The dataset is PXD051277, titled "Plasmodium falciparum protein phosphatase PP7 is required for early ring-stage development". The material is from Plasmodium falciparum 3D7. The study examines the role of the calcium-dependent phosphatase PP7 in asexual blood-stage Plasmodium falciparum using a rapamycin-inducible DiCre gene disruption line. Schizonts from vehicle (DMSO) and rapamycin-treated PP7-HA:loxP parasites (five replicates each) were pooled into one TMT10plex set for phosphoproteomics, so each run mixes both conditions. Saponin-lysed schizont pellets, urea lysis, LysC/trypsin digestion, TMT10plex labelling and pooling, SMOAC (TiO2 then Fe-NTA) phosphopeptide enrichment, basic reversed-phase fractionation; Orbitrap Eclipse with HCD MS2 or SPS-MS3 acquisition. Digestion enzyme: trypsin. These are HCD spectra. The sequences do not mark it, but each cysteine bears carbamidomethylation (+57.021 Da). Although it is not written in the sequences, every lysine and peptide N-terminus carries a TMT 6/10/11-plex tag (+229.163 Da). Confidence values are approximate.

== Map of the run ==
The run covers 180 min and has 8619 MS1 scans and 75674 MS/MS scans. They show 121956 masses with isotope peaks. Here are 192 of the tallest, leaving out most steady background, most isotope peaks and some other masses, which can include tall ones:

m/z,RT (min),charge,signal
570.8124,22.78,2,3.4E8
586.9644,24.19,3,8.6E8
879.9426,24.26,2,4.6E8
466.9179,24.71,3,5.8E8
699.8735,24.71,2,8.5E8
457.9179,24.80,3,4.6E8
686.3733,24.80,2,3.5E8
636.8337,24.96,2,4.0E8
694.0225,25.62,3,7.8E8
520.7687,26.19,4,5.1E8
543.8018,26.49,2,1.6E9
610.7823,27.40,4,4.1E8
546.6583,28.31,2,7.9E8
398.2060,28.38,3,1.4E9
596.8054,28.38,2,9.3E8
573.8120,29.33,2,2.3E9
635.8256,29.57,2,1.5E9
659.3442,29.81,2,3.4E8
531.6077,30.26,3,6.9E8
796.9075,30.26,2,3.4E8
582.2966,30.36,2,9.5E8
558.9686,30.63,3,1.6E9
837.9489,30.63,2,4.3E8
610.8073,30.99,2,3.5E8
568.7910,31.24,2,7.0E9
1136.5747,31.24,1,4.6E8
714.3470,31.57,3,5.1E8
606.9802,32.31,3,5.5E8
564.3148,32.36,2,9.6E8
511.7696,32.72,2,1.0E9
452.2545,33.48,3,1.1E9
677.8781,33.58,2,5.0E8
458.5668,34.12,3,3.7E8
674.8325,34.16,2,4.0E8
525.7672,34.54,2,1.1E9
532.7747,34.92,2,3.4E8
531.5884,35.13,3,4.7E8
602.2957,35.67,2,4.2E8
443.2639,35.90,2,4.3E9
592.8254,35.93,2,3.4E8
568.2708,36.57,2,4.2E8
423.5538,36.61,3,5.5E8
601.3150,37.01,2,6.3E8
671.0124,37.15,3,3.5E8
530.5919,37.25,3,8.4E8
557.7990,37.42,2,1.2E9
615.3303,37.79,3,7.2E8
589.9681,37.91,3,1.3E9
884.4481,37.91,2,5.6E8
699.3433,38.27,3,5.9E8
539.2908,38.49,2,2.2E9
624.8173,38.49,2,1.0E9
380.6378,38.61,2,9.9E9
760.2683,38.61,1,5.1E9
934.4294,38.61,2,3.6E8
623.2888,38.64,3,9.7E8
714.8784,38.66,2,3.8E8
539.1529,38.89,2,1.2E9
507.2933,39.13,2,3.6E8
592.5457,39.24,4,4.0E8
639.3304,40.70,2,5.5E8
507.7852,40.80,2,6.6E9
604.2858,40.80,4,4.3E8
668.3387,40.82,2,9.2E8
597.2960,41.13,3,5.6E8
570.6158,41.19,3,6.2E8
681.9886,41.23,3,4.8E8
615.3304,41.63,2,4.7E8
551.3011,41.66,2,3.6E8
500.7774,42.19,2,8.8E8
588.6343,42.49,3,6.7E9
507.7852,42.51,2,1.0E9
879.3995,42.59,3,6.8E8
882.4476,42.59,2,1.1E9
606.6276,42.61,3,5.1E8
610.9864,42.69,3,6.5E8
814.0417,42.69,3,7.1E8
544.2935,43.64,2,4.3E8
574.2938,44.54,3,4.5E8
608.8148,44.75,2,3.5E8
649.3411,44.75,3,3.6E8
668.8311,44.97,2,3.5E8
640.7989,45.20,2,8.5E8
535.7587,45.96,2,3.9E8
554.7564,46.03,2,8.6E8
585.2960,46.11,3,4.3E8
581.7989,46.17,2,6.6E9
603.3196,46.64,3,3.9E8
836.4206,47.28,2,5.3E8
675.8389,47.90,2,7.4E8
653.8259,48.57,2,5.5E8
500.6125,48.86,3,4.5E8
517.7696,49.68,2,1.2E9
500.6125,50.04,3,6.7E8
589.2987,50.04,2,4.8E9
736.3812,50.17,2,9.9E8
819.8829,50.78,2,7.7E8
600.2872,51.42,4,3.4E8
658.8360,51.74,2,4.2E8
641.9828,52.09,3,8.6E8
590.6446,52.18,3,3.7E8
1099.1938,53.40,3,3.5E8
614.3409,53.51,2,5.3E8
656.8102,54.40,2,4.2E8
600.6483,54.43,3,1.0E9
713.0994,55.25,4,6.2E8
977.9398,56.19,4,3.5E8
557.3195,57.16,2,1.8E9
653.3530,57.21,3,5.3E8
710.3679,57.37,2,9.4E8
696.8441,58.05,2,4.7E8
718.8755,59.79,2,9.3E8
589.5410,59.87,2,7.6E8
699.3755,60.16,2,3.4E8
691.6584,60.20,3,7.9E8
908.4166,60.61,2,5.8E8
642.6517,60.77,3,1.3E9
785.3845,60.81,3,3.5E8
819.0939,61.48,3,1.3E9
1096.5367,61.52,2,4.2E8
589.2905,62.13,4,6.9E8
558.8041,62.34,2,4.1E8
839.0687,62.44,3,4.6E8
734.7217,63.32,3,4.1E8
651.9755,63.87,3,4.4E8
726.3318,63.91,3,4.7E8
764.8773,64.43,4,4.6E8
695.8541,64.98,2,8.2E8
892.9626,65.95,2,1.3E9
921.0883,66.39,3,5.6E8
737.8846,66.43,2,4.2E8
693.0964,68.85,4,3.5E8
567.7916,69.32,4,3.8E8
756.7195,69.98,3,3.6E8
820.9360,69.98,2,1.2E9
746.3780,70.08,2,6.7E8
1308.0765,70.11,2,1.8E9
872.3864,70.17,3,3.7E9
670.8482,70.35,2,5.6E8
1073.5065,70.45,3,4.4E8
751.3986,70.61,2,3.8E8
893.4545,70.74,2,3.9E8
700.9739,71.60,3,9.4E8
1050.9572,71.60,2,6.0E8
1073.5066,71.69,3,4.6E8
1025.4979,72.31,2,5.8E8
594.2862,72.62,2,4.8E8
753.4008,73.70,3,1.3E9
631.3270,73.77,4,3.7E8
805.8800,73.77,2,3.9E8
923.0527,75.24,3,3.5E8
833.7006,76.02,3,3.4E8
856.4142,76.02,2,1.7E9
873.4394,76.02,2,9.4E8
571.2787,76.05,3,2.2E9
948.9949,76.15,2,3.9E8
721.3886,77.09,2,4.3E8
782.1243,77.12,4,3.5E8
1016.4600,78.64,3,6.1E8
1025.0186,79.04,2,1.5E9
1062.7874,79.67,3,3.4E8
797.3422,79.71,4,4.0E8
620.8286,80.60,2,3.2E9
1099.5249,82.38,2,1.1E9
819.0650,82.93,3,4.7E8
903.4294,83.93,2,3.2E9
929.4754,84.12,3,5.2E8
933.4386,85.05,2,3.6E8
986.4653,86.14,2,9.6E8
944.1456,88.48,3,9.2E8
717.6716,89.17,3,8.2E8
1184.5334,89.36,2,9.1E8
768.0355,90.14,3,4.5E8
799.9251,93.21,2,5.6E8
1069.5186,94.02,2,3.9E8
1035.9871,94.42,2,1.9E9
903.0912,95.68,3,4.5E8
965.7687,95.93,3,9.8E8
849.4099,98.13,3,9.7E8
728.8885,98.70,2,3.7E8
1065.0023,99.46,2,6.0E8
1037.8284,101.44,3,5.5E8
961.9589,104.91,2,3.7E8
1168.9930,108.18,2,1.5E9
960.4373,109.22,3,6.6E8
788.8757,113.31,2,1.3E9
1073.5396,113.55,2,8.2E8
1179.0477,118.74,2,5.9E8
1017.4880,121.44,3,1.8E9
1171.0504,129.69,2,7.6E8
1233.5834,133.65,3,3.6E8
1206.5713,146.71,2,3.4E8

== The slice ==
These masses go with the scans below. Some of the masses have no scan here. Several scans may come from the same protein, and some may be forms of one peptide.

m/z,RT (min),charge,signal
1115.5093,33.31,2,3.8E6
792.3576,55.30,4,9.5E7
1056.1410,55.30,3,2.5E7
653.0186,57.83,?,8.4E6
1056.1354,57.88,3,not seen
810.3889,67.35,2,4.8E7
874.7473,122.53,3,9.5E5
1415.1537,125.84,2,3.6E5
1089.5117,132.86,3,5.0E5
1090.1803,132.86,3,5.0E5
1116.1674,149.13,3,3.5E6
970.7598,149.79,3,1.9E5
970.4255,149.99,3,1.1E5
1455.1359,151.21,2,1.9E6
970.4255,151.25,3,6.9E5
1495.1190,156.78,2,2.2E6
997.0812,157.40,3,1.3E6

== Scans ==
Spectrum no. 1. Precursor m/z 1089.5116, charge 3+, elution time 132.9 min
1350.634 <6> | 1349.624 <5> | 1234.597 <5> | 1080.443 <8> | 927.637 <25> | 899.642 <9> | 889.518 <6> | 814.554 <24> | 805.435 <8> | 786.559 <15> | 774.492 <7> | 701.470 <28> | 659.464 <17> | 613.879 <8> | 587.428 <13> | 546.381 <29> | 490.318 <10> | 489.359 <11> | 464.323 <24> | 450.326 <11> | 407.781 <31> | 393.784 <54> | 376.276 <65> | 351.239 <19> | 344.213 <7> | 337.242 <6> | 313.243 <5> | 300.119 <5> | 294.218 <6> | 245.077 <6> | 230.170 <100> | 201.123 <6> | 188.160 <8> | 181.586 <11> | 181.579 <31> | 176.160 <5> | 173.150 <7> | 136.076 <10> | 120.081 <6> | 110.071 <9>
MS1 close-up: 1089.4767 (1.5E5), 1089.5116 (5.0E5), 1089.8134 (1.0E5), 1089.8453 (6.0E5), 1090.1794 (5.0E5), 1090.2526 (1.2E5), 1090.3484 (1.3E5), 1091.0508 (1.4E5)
Assignment: KNILPSDS(+79.97)S(+79.97)EDLDDDDDDLGLK
Confidence: fair
Not ruled out: KNILPS(+79.97)DSS(+79.97)EDLDDDDDDLGLK, speculative; KNILPS(+79.97)DS(+79.97)SEDLDDDDDDLGLK, speculative
Source protein: Transcription initiation factor IIF subunit alpha (PF3D7_1447200, Q8IL00)
Peak labels for the leading candidate:
230.170	whole tag
245.077	internal ED
294.218	b1²⁺
300.119	internal PSD
351.239	b2²⁺
376.276	y1
407.781	b3²⁺
464.323	b4²⁺
489.359	y2
546.381	y3
587.428	b1
613.879	b7²⁺
659.464	y4
701.470	b2
774.492	y5
786.559	a3
814.554	b3
889.518	y6
899.642	a4
927.637	b4
1234.597	y9
1349.624	y10
1350.634	y10 M+1

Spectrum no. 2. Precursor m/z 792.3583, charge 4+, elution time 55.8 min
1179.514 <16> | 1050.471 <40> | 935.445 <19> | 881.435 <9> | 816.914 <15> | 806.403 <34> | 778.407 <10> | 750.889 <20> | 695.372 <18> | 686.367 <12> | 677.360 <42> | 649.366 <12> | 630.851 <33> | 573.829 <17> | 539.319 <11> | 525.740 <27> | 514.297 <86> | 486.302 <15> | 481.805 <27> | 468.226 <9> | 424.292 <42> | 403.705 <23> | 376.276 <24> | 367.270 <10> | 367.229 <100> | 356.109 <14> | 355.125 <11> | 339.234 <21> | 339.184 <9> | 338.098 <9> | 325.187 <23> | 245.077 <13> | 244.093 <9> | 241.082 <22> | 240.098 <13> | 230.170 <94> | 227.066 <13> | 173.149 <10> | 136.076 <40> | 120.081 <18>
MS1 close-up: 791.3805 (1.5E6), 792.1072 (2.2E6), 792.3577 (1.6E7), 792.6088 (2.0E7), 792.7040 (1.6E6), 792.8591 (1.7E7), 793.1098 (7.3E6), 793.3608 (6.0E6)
Assignment: HFYEEDEQEDQENS(+79.97)DDNKK
Confidence: firm
Source protein: Transcription initiation factor IIF subunit alpha (PF3D7_1447200, Q8IL00)
Peak labels:
120.081	imm F
136.076	imm Y
227.066	internal ED-H2O
230.170	whole tag
244.093	internal DQ
245.077	internal ED
339.184	b3²⁺
339.234	a1
367.229	b1
367.270	y2²⁺
376.276	y1
403.705	b4²⁺
424.292	y3²⁺
468.226	b5²⁺
481.805	y4²⁺
486.302	a2
514.297	b2
525.740	b6²⁺
539.319	y5²⁺
573.829	y6-H3PO4²⁺
630.851	y7-H3PO4²⁺
649.366	a3
677.360	b3
695.372	y8-H3PO4²⁺
778.407	a4
806.403	b4
816.914	y10-H3PO4²⁺
881.435	y11-H3PO4²⁺
935.445	b5
1050.471	b6
1179.514	b7

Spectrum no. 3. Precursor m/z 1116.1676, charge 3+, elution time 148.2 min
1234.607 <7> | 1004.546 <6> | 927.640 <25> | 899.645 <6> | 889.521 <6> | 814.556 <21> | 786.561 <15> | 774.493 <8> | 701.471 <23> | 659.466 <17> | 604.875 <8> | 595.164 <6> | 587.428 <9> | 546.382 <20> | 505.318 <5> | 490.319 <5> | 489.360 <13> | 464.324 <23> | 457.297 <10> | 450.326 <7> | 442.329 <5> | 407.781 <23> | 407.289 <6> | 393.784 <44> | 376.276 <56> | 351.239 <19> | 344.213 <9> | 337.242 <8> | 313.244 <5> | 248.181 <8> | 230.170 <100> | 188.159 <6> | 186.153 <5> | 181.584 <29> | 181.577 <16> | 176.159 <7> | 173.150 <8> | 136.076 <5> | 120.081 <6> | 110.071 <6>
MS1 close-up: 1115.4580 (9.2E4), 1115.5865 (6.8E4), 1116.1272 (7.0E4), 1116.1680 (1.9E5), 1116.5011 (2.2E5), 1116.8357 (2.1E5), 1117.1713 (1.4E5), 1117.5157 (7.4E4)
Assignment: KNILPS(+79.97)DS(+79.97)S(+79.97)EDLDDDDDDLGLK
Confidence: good
Source protein: Transcription initiation factor IIF subunit alpha (PF3D7_1447200, Q8IL00)
Peak labels:
230.170	whole tag
351.239	b2²⁺
376.276	y1
407.781	b3²⁺
464.324	b4²⁺
489.360	y2
546.382	y3
587.428	b1
604.875	b7-H3PO4²⁺
659.466	y4
701.471	b2
774.493	y5
786.561	a3
814.556	b3
889.521	y6
899.645	a4
927.640	b4
1004.546	y7
1234.607	y9

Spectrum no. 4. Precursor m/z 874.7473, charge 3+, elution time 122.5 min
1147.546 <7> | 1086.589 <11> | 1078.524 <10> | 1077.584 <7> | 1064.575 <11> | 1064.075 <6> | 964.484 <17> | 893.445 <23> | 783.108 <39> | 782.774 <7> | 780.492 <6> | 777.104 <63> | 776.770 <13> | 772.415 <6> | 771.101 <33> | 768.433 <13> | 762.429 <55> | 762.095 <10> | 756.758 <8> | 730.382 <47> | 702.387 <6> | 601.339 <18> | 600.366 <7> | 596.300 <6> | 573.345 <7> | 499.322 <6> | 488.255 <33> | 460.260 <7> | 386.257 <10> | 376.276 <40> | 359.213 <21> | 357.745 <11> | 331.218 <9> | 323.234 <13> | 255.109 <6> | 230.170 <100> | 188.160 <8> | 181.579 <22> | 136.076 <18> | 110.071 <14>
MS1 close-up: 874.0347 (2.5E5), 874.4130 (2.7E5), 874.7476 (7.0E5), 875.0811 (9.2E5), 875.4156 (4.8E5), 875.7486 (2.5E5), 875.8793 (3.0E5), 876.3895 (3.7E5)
Assignment: EEIEYANSALS(+79.97)IT(+79.97)S(+79.97)LRK
Confidence: tentative
Not ruled out: EEIEYANS(+79.97)ALS(+79.97)ITS(+79.97)LRK, speculative; EEIEYANS(+79.97)ALSIT(+79.97)S(+79.97)LRK, speculative
Source protein: Transcription initiation factor IIF subunit alpha (PF3D7_1447200, Q8IL00)
Peak labels for the leading candidate:
136.076	imm Y
230.170	whole tag
323.234	y3²⁺
331.218	a1
357.745	y4-H3PO4²⁺
359.213	b1
376.276	y1
460.260	a2
488.255	b2
573.345	a3
601.339	b3
702.387	a4
730.382	b4
893.445	b5
964.484	b6
1078.524	b7
1147.546	b8-H2O

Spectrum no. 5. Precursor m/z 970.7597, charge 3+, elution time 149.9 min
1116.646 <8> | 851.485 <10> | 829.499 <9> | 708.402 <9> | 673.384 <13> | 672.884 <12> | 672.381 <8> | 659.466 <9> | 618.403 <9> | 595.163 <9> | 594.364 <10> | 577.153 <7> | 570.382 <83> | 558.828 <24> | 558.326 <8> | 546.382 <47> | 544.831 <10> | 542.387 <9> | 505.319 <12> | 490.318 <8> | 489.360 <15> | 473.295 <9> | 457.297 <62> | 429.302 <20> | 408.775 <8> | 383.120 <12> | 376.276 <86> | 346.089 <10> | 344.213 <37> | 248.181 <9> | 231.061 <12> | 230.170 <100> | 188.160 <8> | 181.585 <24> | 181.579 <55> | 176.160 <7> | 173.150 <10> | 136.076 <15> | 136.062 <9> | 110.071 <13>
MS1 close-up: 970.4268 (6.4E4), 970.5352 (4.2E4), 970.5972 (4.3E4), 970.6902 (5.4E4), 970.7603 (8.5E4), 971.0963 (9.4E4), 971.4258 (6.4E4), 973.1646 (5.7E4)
Assignment: NILPS(+79.97)DS(+79.97)SEDLDDDDDDLGLK picked at isotope +1
Confidence: tentative
Not ruled out: NILPS(+79.97)DSS(+79.97)EDLDDDDDDLGLK picked at isotope +1, speculative; NILPSDS(+79.97)S(+79.97)EDLDDDDDDLGLK picked at isotope +1, speculative
Source protein: Transcription initiation factor IIF subunit alpha (PF3D7_1447200, Q8IL00)
Peak labels for the leading candidate:
230.170	whole tag
231.061	internal DD
344.213	b1
346.089	internal DDD
376.276	y1
429.302	a2
457.297	b2
489.360	y2
542.387	a3
546.382	y3
570.382	b3
659.466	y4
851.485	b6-H3PO4

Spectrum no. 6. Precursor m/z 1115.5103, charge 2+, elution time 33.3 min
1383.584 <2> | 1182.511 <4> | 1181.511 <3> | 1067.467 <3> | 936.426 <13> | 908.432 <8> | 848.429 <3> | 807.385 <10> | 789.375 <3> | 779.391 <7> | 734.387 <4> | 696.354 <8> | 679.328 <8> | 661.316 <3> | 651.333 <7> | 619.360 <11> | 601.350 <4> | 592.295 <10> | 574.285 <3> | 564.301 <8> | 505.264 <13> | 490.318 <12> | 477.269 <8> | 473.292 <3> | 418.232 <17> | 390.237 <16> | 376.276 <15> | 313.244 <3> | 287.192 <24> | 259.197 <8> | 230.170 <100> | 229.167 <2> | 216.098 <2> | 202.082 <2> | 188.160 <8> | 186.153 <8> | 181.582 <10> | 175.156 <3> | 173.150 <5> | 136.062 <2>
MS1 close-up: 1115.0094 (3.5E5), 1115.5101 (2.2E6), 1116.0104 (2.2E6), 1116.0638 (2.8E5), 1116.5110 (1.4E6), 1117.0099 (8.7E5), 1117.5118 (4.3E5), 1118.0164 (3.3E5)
Assignment: GMSSSQEMNSNNDENK
Confidence: firm
Source protein: Surface protein P113 (P113, Q8ILP3)
Peak labels:
202.082	internal NS
216.098	internal SQ
230.170	whole tag
259.197	a1
287.192	b1
376.276	y1
390.237	a2
418.232	b2
473.292	y2-NH3
477.269	a3
490.318	y2
505.264	b3
564.301	a4
574.285	b4-H2O
592.295	b4
601.350	y3-H2O
619.360	y3
651.333	a5
661.316	b5-H2O
679.328	b5
734.387	y4
779.391	a6
789.375	b6-H2O
807.385	b6
848.429	y5
908.432	a7
936.426	b7
1067.467	b8
1181.511	b9
1182.511	b9 M+1

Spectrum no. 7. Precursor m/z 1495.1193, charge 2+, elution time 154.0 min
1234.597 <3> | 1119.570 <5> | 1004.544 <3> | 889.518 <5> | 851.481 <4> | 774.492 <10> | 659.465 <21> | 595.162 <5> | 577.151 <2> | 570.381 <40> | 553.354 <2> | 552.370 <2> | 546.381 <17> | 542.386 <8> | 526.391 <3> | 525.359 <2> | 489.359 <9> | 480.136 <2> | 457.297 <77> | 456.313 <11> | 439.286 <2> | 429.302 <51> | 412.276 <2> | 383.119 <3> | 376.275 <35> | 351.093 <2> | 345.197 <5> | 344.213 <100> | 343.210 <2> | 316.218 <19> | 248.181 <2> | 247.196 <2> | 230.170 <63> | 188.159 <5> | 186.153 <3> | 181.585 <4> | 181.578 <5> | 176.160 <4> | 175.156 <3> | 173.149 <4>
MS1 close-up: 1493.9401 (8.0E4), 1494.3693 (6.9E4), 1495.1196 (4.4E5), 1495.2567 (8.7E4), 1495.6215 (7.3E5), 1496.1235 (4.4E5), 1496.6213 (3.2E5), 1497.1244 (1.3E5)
Relative to scan 3, this peptide measures about 357.26 Da lighter. Recurring here: scan 3's y1, y2, y3, y4, y5, y6, y7 and y9. Shifted by that mass: that scan's b2 to 344.213 (b1 here), b3 to 457.297 (b2 here), b4 to 570.381 (b3 here).
Assignment: NILPS(+79.97)DS(+79.97)S(+79.97)EDLDDDDDDLGLK
Confidence: good
Source protein: Transcription initiation factor IIF subunit alpha (PF3D7_1447200, Q8IL00)
Peak labels:
230.170	whole tag
316.218	a1
344.213	b1
376.275	y1
429.302	a2
439.286	b2-H2O
457.297	b2
489.359	y2
542.386	a3
546.381	y3
552.370	b3-H2O
553.354	b3-NH3
570.381	b3
659.465	y4
774.492	y5
851.481	b6-H3PO4
889.518	y6
1004.544	y7
1119.570	y8
1234.597	y9

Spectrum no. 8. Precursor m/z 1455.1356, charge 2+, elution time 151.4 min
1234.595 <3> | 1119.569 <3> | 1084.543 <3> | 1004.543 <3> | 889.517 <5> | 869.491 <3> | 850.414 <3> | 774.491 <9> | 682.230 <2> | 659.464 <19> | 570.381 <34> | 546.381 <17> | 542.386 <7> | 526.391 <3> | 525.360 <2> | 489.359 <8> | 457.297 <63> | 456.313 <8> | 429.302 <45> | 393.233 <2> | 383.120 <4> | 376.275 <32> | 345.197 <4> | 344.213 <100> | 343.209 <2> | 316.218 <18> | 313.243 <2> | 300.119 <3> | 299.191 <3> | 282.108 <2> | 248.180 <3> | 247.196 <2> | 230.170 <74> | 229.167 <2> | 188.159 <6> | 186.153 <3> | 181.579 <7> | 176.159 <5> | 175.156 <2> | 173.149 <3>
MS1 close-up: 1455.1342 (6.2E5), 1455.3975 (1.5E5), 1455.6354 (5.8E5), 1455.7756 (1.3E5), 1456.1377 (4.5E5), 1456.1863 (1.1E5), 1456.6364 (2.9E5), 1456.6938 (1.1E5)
Against scan 7, this peptide measures about 79.97 Da lighter. The peaks in common include scan 7's y2, y3, y4, y5, y6, y7, y8 and y9.
Assignment: NILPSDS(+79.97)S(+79.97)EDLDDDDDDLGLK
Confidence: good
Not ruled out: NILPS(+79.97)DSS(+79.97)EDLDDDDDDLGLK, speculative; NILPS(+79.97)DS(+79.97)SEDLDDDDDDLGLK, speculative
Source protein: Transcription initiation factor IIF subunit alpha (PF3D7_1447200, Q8IL00)
Peak labels for the leading candidate:
230.170	whole tag
282.108	internal PSD-H2O
300.119	internal PSD
316.218	a1
344.213	b1
376.275	y1
429.302	a2
457.297	b2
489.359	y2
542.386	a3
546.381	y3
570.381	b3
659.464	y4
774.491	y5
869.491	b6
889.517	y6
1004.543	y7
1119.569	y8
1234.595	y9

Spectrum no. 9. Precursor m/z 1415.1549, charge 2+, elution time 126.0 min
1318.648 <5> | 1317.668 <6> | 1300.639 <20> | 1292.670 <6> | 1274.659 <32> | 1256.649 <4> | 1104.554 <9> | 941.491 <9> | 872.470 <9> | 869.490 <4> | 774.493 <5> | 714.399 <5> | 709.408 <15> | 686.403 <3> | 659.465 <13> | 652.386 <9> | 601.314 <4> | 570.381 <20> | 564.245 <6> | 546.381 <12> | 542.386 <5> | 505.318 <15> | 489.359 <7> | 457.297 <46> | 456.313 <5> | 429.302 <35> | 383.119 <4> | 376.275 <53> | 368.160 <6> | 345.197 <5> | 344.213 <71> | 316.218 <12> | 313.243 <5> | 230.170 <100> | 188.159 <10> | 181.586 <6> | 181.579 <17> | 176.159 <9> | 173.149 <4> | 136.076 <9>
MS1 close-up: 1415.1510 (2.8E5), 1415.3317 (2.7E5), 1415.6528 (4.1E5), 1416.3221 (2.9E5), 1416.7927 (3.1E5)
Assignment: NILPSDS(+79.97)SEDLDDDDDDLGLK
Confidence: tentative
Not ruled out: NILPS(+79.97)DSSEDLDDDDDDLGLK, speculative; NILPSDSS(+79.97)EDLDDDDDDLGLK, speculative
Source protein: Transcription initiation factor IIF subunit alpha (PF3D7_1447200, Q8IL00)
Peak labels for the leading candidate:
230.170	whole tag
316.218	a1
344.213	b1
376.275	y1
429.302	a2
457.297	b2
489.359	y2
542.386	a3
546.381	y3
570.381	b3
659.465	y4
774.493	y5
869.490	b6

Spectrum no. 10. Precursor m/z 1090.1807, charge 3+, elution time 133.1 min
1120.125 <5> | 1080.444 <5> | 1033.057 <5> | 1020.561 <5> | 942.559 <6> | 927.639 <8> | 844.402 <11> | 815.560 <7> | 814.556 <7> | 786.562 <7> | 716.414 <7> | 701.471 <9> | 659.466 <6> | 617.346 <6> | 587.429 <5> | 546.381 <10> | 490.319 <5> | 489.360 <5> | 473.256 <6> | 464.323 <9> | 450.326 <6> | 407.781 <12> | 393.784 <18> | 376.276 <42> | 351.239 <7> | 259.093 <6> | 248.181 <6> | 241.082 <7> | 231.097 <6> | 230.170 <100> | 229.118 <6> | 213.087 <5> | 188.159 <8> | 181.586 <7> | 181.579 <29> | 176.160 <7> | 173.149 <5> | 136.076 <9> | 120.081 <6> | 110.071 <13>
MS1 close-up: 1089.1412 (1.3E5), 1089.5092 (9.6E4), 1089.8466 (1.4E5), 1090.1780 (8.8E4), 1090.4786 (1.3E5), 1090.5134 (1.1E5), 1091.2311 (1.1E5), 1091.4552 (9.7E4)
Assignment: KNILPS(+79.97)DSS(+79.97)EDLDDDDDDLGLK picked at isotope +2
Confidence: speculative
Not ruled out: KNILPS(+79.97)DS(+79.97)SEDLDDDDDDLGLK picked at isotope +2, speculative; KNILPSDS(+79.97)S(+79.97)EDLDDDDDDLGLK picked at isotope +2, speculative
Source protein: Transcription initiation factor IIF subunit alpha (PF3D7_1447200, Q8IL00)
Peak labels for the leading candidate:
230.170	whole tag
351.239	b2²⁺
376.276	y1
407.781	b3²⁺
464.323	b4²⁺
489.360	y2
546.381	y3
587.429	b1
659.466	y4
701.471	b2
786.562	a3
814.556	b3
815.560	b3 M+1
927.639	b4

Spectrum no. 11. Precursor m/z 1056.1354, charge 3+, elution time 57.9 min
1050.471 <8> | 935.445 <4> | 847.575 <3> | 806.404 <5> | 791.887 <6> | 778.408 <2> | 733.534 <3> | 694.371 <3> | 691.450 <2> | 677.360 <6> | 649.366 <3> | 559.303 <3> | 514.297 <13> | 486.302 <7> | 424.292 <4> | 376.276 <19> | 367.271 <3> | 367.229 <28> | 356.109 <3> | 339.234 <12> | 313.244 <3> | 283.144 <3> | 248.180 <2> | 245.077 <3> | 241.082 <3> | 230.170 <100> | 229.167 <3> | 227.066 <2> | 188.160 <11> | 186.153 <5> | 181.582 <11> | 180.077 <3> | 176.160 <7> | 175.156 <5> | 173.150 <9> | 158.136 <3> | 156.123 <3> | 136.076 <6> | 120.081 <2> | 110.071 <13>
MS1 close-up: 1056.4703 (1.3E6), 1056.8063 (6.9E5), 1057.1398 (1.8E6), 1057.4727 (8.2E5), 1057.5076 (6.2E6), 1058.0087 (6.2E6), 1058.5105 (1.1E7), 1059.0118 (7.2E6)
Same neutral mass as scan 2, at another charge, but 2 min later. Shared peaks include scan 2's b2, b3, b4, b5, b6, y1, y2²⁺ and y3²⁺.
Assignment: HFYEEDEQEDQENS(+79.97)DDNKK
Confidence: good
Source protein: Transcription initiation factor IIF subunit alpha (PF3D7_1447200, Q8IL00)
Peak labels:
110.071	imm H
120.081	imm F
136.076	imm Y
227.066	internal ED-H2O
230.170	whole tag
245.077	internal ED
339.234	a1
367.229	b1
367.271	y2²⁺
376.276	y1
424.292	y3²⁺
486.302	a2
514.297	b2
649.366	a3
677.360	b3
733.534	y2
778.408	a4
806.404	b4
847.575	y3
935.445	b5
1050.471	b6

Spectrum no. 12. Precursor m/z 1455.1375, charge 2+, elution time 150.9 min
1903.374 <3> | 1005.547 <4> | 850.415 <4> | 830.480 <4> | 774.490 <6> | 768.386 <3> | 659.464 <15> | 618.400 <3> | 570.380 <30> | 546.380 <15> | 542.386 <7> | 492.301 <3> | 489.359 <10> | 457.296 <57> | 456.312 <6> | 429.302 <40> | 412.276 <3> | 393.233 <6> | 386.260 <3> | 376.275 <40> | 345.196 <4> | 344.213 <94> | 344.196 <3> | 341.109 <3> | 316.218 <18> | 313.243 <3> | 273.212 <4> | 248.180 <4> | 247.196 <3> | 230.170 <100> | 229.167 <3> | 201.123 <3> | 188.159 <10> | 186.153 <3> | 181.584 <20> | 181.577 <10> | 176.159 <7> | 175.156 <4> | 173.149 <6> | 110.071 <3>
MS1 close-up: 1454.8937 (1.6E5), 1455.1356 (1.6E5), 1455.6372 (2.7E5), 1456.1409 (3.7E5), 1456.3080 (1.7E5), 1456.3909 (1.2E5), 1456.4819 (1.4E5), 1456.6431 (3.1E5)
Assignment: NILPS(+79.97)DS(+79.97)SEDLDDDDDDLGLK
Confidence: tentative
Not ruled out: NILPS(+79.97)DSS(+79.97)EDLDDDDDDLGLK, tentative; NILPSDS(+79.97)S(+79.97)EDLDDDDDDLGLK, speculative
Source protein: Transcription initiation factor IIF subunit alpha (PF3D7_1447200, Q8IL00)
Peak labels for the leading candidate:
230.170	whole tag
316.218	a1
344.213	b1
376.275	y1
429.302	a2
457.296	b2
489.359	y2
542.386	a3
546.380	y3
570.380	b3
659.464	y4
774.490	y5

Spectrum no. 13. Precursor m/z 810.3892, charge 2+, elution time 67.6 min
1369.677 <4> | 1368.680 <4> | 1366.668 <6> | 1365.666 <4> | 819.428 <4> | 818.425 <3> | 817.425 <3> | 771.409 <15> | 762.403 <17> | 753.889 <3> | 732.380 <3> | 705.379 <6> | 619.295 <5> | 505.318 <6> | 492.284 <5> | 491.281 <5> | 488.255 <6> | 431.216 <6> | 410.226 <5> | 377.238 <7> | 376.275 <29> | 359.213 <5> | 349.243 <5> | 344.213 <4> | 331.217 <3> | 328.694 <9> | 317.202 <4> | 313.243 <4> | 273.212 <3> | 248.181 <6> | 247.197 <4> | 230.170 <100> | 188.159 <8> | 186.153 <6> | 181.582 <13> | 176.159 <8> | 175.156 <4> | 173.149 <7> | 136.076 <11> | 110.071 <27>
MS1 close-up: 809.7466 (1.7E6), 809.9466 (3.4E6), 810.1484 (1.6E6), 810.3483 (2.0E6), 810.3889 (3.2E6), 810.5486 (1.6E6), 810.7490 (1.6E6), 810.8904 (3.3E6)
Assignment: FNVDNS(+79.97)EEK
Confidence: firm
Source protein: Transcription initiation factor IIF subunit alpha (PF3D7_1447200, Q8IL00)
Peak labels:
230.170	whole tag
349.243	a1
376.275	y1
377.238	b1
491.281	b2
505.318	y2
705.379	b4
817.425	y5-H3PO4

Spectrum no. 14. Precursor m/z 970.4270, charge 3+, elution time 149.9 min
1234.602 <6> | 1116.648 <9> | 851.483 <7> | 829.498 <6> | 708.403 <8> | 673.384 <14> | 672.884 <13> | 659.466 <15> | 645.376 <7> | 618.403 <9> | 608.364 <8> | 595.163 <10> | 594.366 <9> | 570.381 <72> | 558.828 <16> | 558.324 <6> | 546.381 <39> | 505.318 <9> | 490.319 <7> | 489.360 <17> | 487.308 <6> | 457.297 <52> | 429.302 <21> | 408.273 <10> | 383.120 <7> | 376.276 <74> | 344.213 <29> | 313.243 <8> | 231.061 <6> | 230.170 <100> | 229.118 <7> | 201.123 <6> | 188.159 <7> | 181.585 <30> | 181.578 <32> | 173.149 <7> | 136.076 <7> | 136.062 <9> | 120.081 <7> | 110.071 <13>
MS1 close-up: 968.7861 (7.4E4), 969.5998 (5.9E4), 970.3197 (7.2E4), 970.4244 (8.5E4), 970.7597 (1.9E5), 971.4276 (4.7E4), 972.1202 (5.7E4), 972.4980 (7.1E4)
Assignment: NILPS(+79.97)DS(+79.97)SEDLDDDDDDLGLK
Confidence: tentative
Not ruled out: NILPS(+79.97)DSS(+79.97)EDLDDDDDDLGLK, speculative; NILPSDS(+79.97)S(+79.97)EDLDDDDDDLGLK, speculative
Source protein: Transcription initiation factor IIF subunit alpha (PF3D7_1447200, Q8IL00)
Peak labels for the leading candidate:
201.123	internal DL-CO
229.118	internal DL
230.170	whole tag
231.061	internal DD
344.213	b1
376.276	y1
429.302	a2
457.297	b2
489.360	y2
546.381	y3
570.381	b3
659.466	y4
851.483	b6-H3PO4
1234.602	y9

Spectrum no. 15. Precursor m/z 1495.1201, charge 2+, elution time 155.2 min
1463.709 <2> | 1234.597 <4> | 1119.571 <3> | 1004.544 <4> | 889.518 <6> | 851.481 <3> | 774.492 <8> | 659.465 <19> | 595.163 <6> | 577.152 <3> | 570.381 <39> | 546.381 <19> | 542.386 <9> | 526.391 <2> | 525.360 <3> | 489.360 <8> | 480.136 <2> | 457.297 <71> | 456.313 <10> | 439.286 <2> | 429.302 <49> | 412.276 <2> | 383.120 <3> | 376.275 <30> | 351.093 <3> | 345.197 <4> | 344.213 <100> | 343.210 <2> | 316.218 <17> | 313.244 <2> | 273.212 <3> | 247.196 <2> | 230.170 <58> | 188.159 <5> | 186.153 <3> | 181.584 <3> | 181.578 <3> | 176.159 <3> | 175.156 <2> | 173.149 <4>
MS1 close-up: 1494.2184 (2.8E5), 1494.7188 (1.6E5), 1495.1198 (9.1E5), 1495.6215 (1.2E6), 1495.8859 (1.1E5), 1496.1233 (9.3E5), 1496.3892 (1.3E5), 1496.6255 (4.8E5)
The same precursor as scan 7. Shared peaks include scan 7's y2, y3, y4, y5, y6, y7, y8 and y9.
Assignment: NILPS(+79.97)DS(+79.97)S(+79.97)EDLDDDDDDLGLK
Confidence: good
Source protein: Transcription initiation factor IIF subunit alpha (PF3D7_1447200, Q8IL00)
Peak labels:
230.170	whole tag
316.218	a1
344.213	b1
376.275	y1
429.302	a2
439.286	b2-H2O
457.297	b2
489.360	y2
542.386	a3
546.381	y3
570.381	b3
659.465	y4
774.492	y5
851.481	b6-H3PO4
889.518	y6
1004.544	y7
1119.571	y8
1234.597	y9

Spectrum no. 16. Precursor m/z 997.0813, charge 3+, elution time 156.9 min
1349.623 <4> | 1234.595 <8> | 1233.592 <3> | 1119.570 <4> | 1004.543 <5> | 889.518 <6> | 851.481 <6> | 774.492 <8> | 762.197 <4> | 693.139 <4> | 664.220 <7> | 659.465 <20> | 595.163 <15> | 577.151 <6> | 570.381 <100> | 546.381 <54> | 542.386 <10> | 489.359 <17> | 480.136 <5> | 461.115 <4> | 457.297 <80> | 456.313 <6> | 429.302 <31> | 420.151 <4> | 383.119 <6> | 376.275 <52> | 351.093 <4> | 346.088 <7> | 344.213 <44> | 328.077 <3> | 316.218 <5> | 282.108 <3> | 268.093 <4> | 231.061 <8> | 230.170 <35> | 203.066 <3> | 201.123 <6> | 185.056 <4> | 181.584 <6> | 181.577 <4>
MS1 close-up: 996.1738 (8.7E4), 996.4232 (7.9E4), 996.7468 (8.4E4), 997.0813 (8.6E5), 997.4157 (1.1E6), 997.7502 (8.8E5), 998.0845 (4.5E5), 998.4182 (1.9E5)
Same neutral mass as scan 7, in a different charge state, but 3 min later. Recurring here: scan 7's y2, y3, y4, y5, y6, y7, y8 and y9.
Assignment: NILPS(+79.97)DS(+79.97)S(+79.97)EDLDDDDDDLGLK
Confidence: good
Source protein: Transcription initiation factor IIF subunit alpha (PF3D7_1447200, Q8IL00)
Peak labels:
203.066	internal DD-CO
230.170	whole tag
231.061	internal DD
316.218	a1
344.213	b1
346.088	internal DDD
376.275	y1
429.302	a2
457.297	b2
461.115	internal DDDD
489.359	y2
542.386	a3
546.381	y3
570.381	b3
659.465	y4
774.492	y5
851.481	b6-H3PO4
889.518	y6
1004.543	y7
1119.570	y8
1234.595	y9
1349.623	y10

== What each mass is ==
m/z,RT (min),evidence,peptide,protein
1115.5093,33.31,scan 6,GMSSSQEMNSNNDENK,P113
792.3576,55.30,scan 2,HFYEEDEQEDQENS(+79.97)DDNKK,Transcription initiation factor IIF subunit alpha (Q8IL00)
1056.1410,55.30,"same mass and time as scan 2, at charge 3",HFYEEDEQEDQENS(+79.97)DDNKK,Transcription initiation factor IIF subunit alpha (Q8IL00)
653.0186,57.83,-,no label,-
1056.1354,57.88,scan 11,HFYEEDEQEDQENS(+79.97)DDNKK,Transcription initiation factor IIF subunit alpha (Q8IL00)
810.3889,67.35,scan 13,FNVDNS(+79.97)EEK,Transcription initiation factor IIF subunit alpha (Q8IL00)
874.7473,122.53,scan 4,EEIEYANSALS(+79.97)IT(+79.97)S(+79.97)LRK (site uncertain),Transcription initiation factor IIF subunit alpha (Q8IL00)
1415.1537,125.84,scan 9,NILPSDS(+79.97)SEDLDDDDDDLGLK (site uncertain),Transcription initiation factor IIF subunit alpha (Q8IL00)
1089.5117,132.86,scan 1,KNILPSDS(+79.97)S(+79.97)EDLDDDDDDLGLK (site uncertain),Transcription initiation factor IIF subunit alpha (Q8IL00)
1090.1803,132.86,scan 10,KNILPS(+79.97)DSS(+79.97)EDLDDDDDDLGLK picked at isotope +2 (site uncertain),Transcription initiation factor IIF subunit alpha (Q8IL00)
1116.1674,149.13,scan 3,KNILPS(+79.97)DS(+79.97)S(+79.97)EDLDDDDDDLGLK,Transcription initiation factor IIF subunit alpha (Q8IL00)
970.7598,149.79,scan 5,NILPS(+79.97)DS(+79.97)SEDLDDDDDDLGLK picked at isotope +1 (site uncertain),Transcription initiation factor IIF subunit alpha (Q8IL00)
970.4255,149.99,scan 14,NILPS(+79.97)DS(+79.97)SEDLDDDDDDLGLK (site uncertain),Transcription initiation factor IIF subunit alpha (Q8IL00)
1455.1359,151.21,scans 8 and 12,NILPSDS(+79.97)S(+79.97)EDLDDDDDDLGLK (site uncertain),Transcription initiation factor IIF subunit alpha (Q8IL00)
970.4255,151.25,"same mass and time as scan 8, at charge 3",NILPSDS(+79.97)S(+79.97)EDLDDDDDDLGLK (site uncertain),Transcription initiation factor IIF subunit alpha (Q8IL00)
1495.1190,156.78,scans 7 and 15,NILPS(+79.97)DS(+79.97)S(+79.97)EDLDDDDDDLGLK,Transcription initiation factor IIF subunit alpha (Q8IL00)
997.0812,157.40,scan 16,NILPS(+79.97)DS(+79.97)S(+79.97)EDLDDDDDDLGLK,Transcription initiation factor IIF subunit alpha (Q8IL00)

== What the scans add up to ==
- Scans 1, 2, 3, 4, 5, 7, 8, 9, 10, 11, 12, 13, 14, 15 and 16: 5 peptides of Transcription initiation factor IIF subunit alpha (PF3D7_1447200, Q8IL00). These scans cover residues 140-148, 189-210, 230-246 and 384-402 of its 529 residues.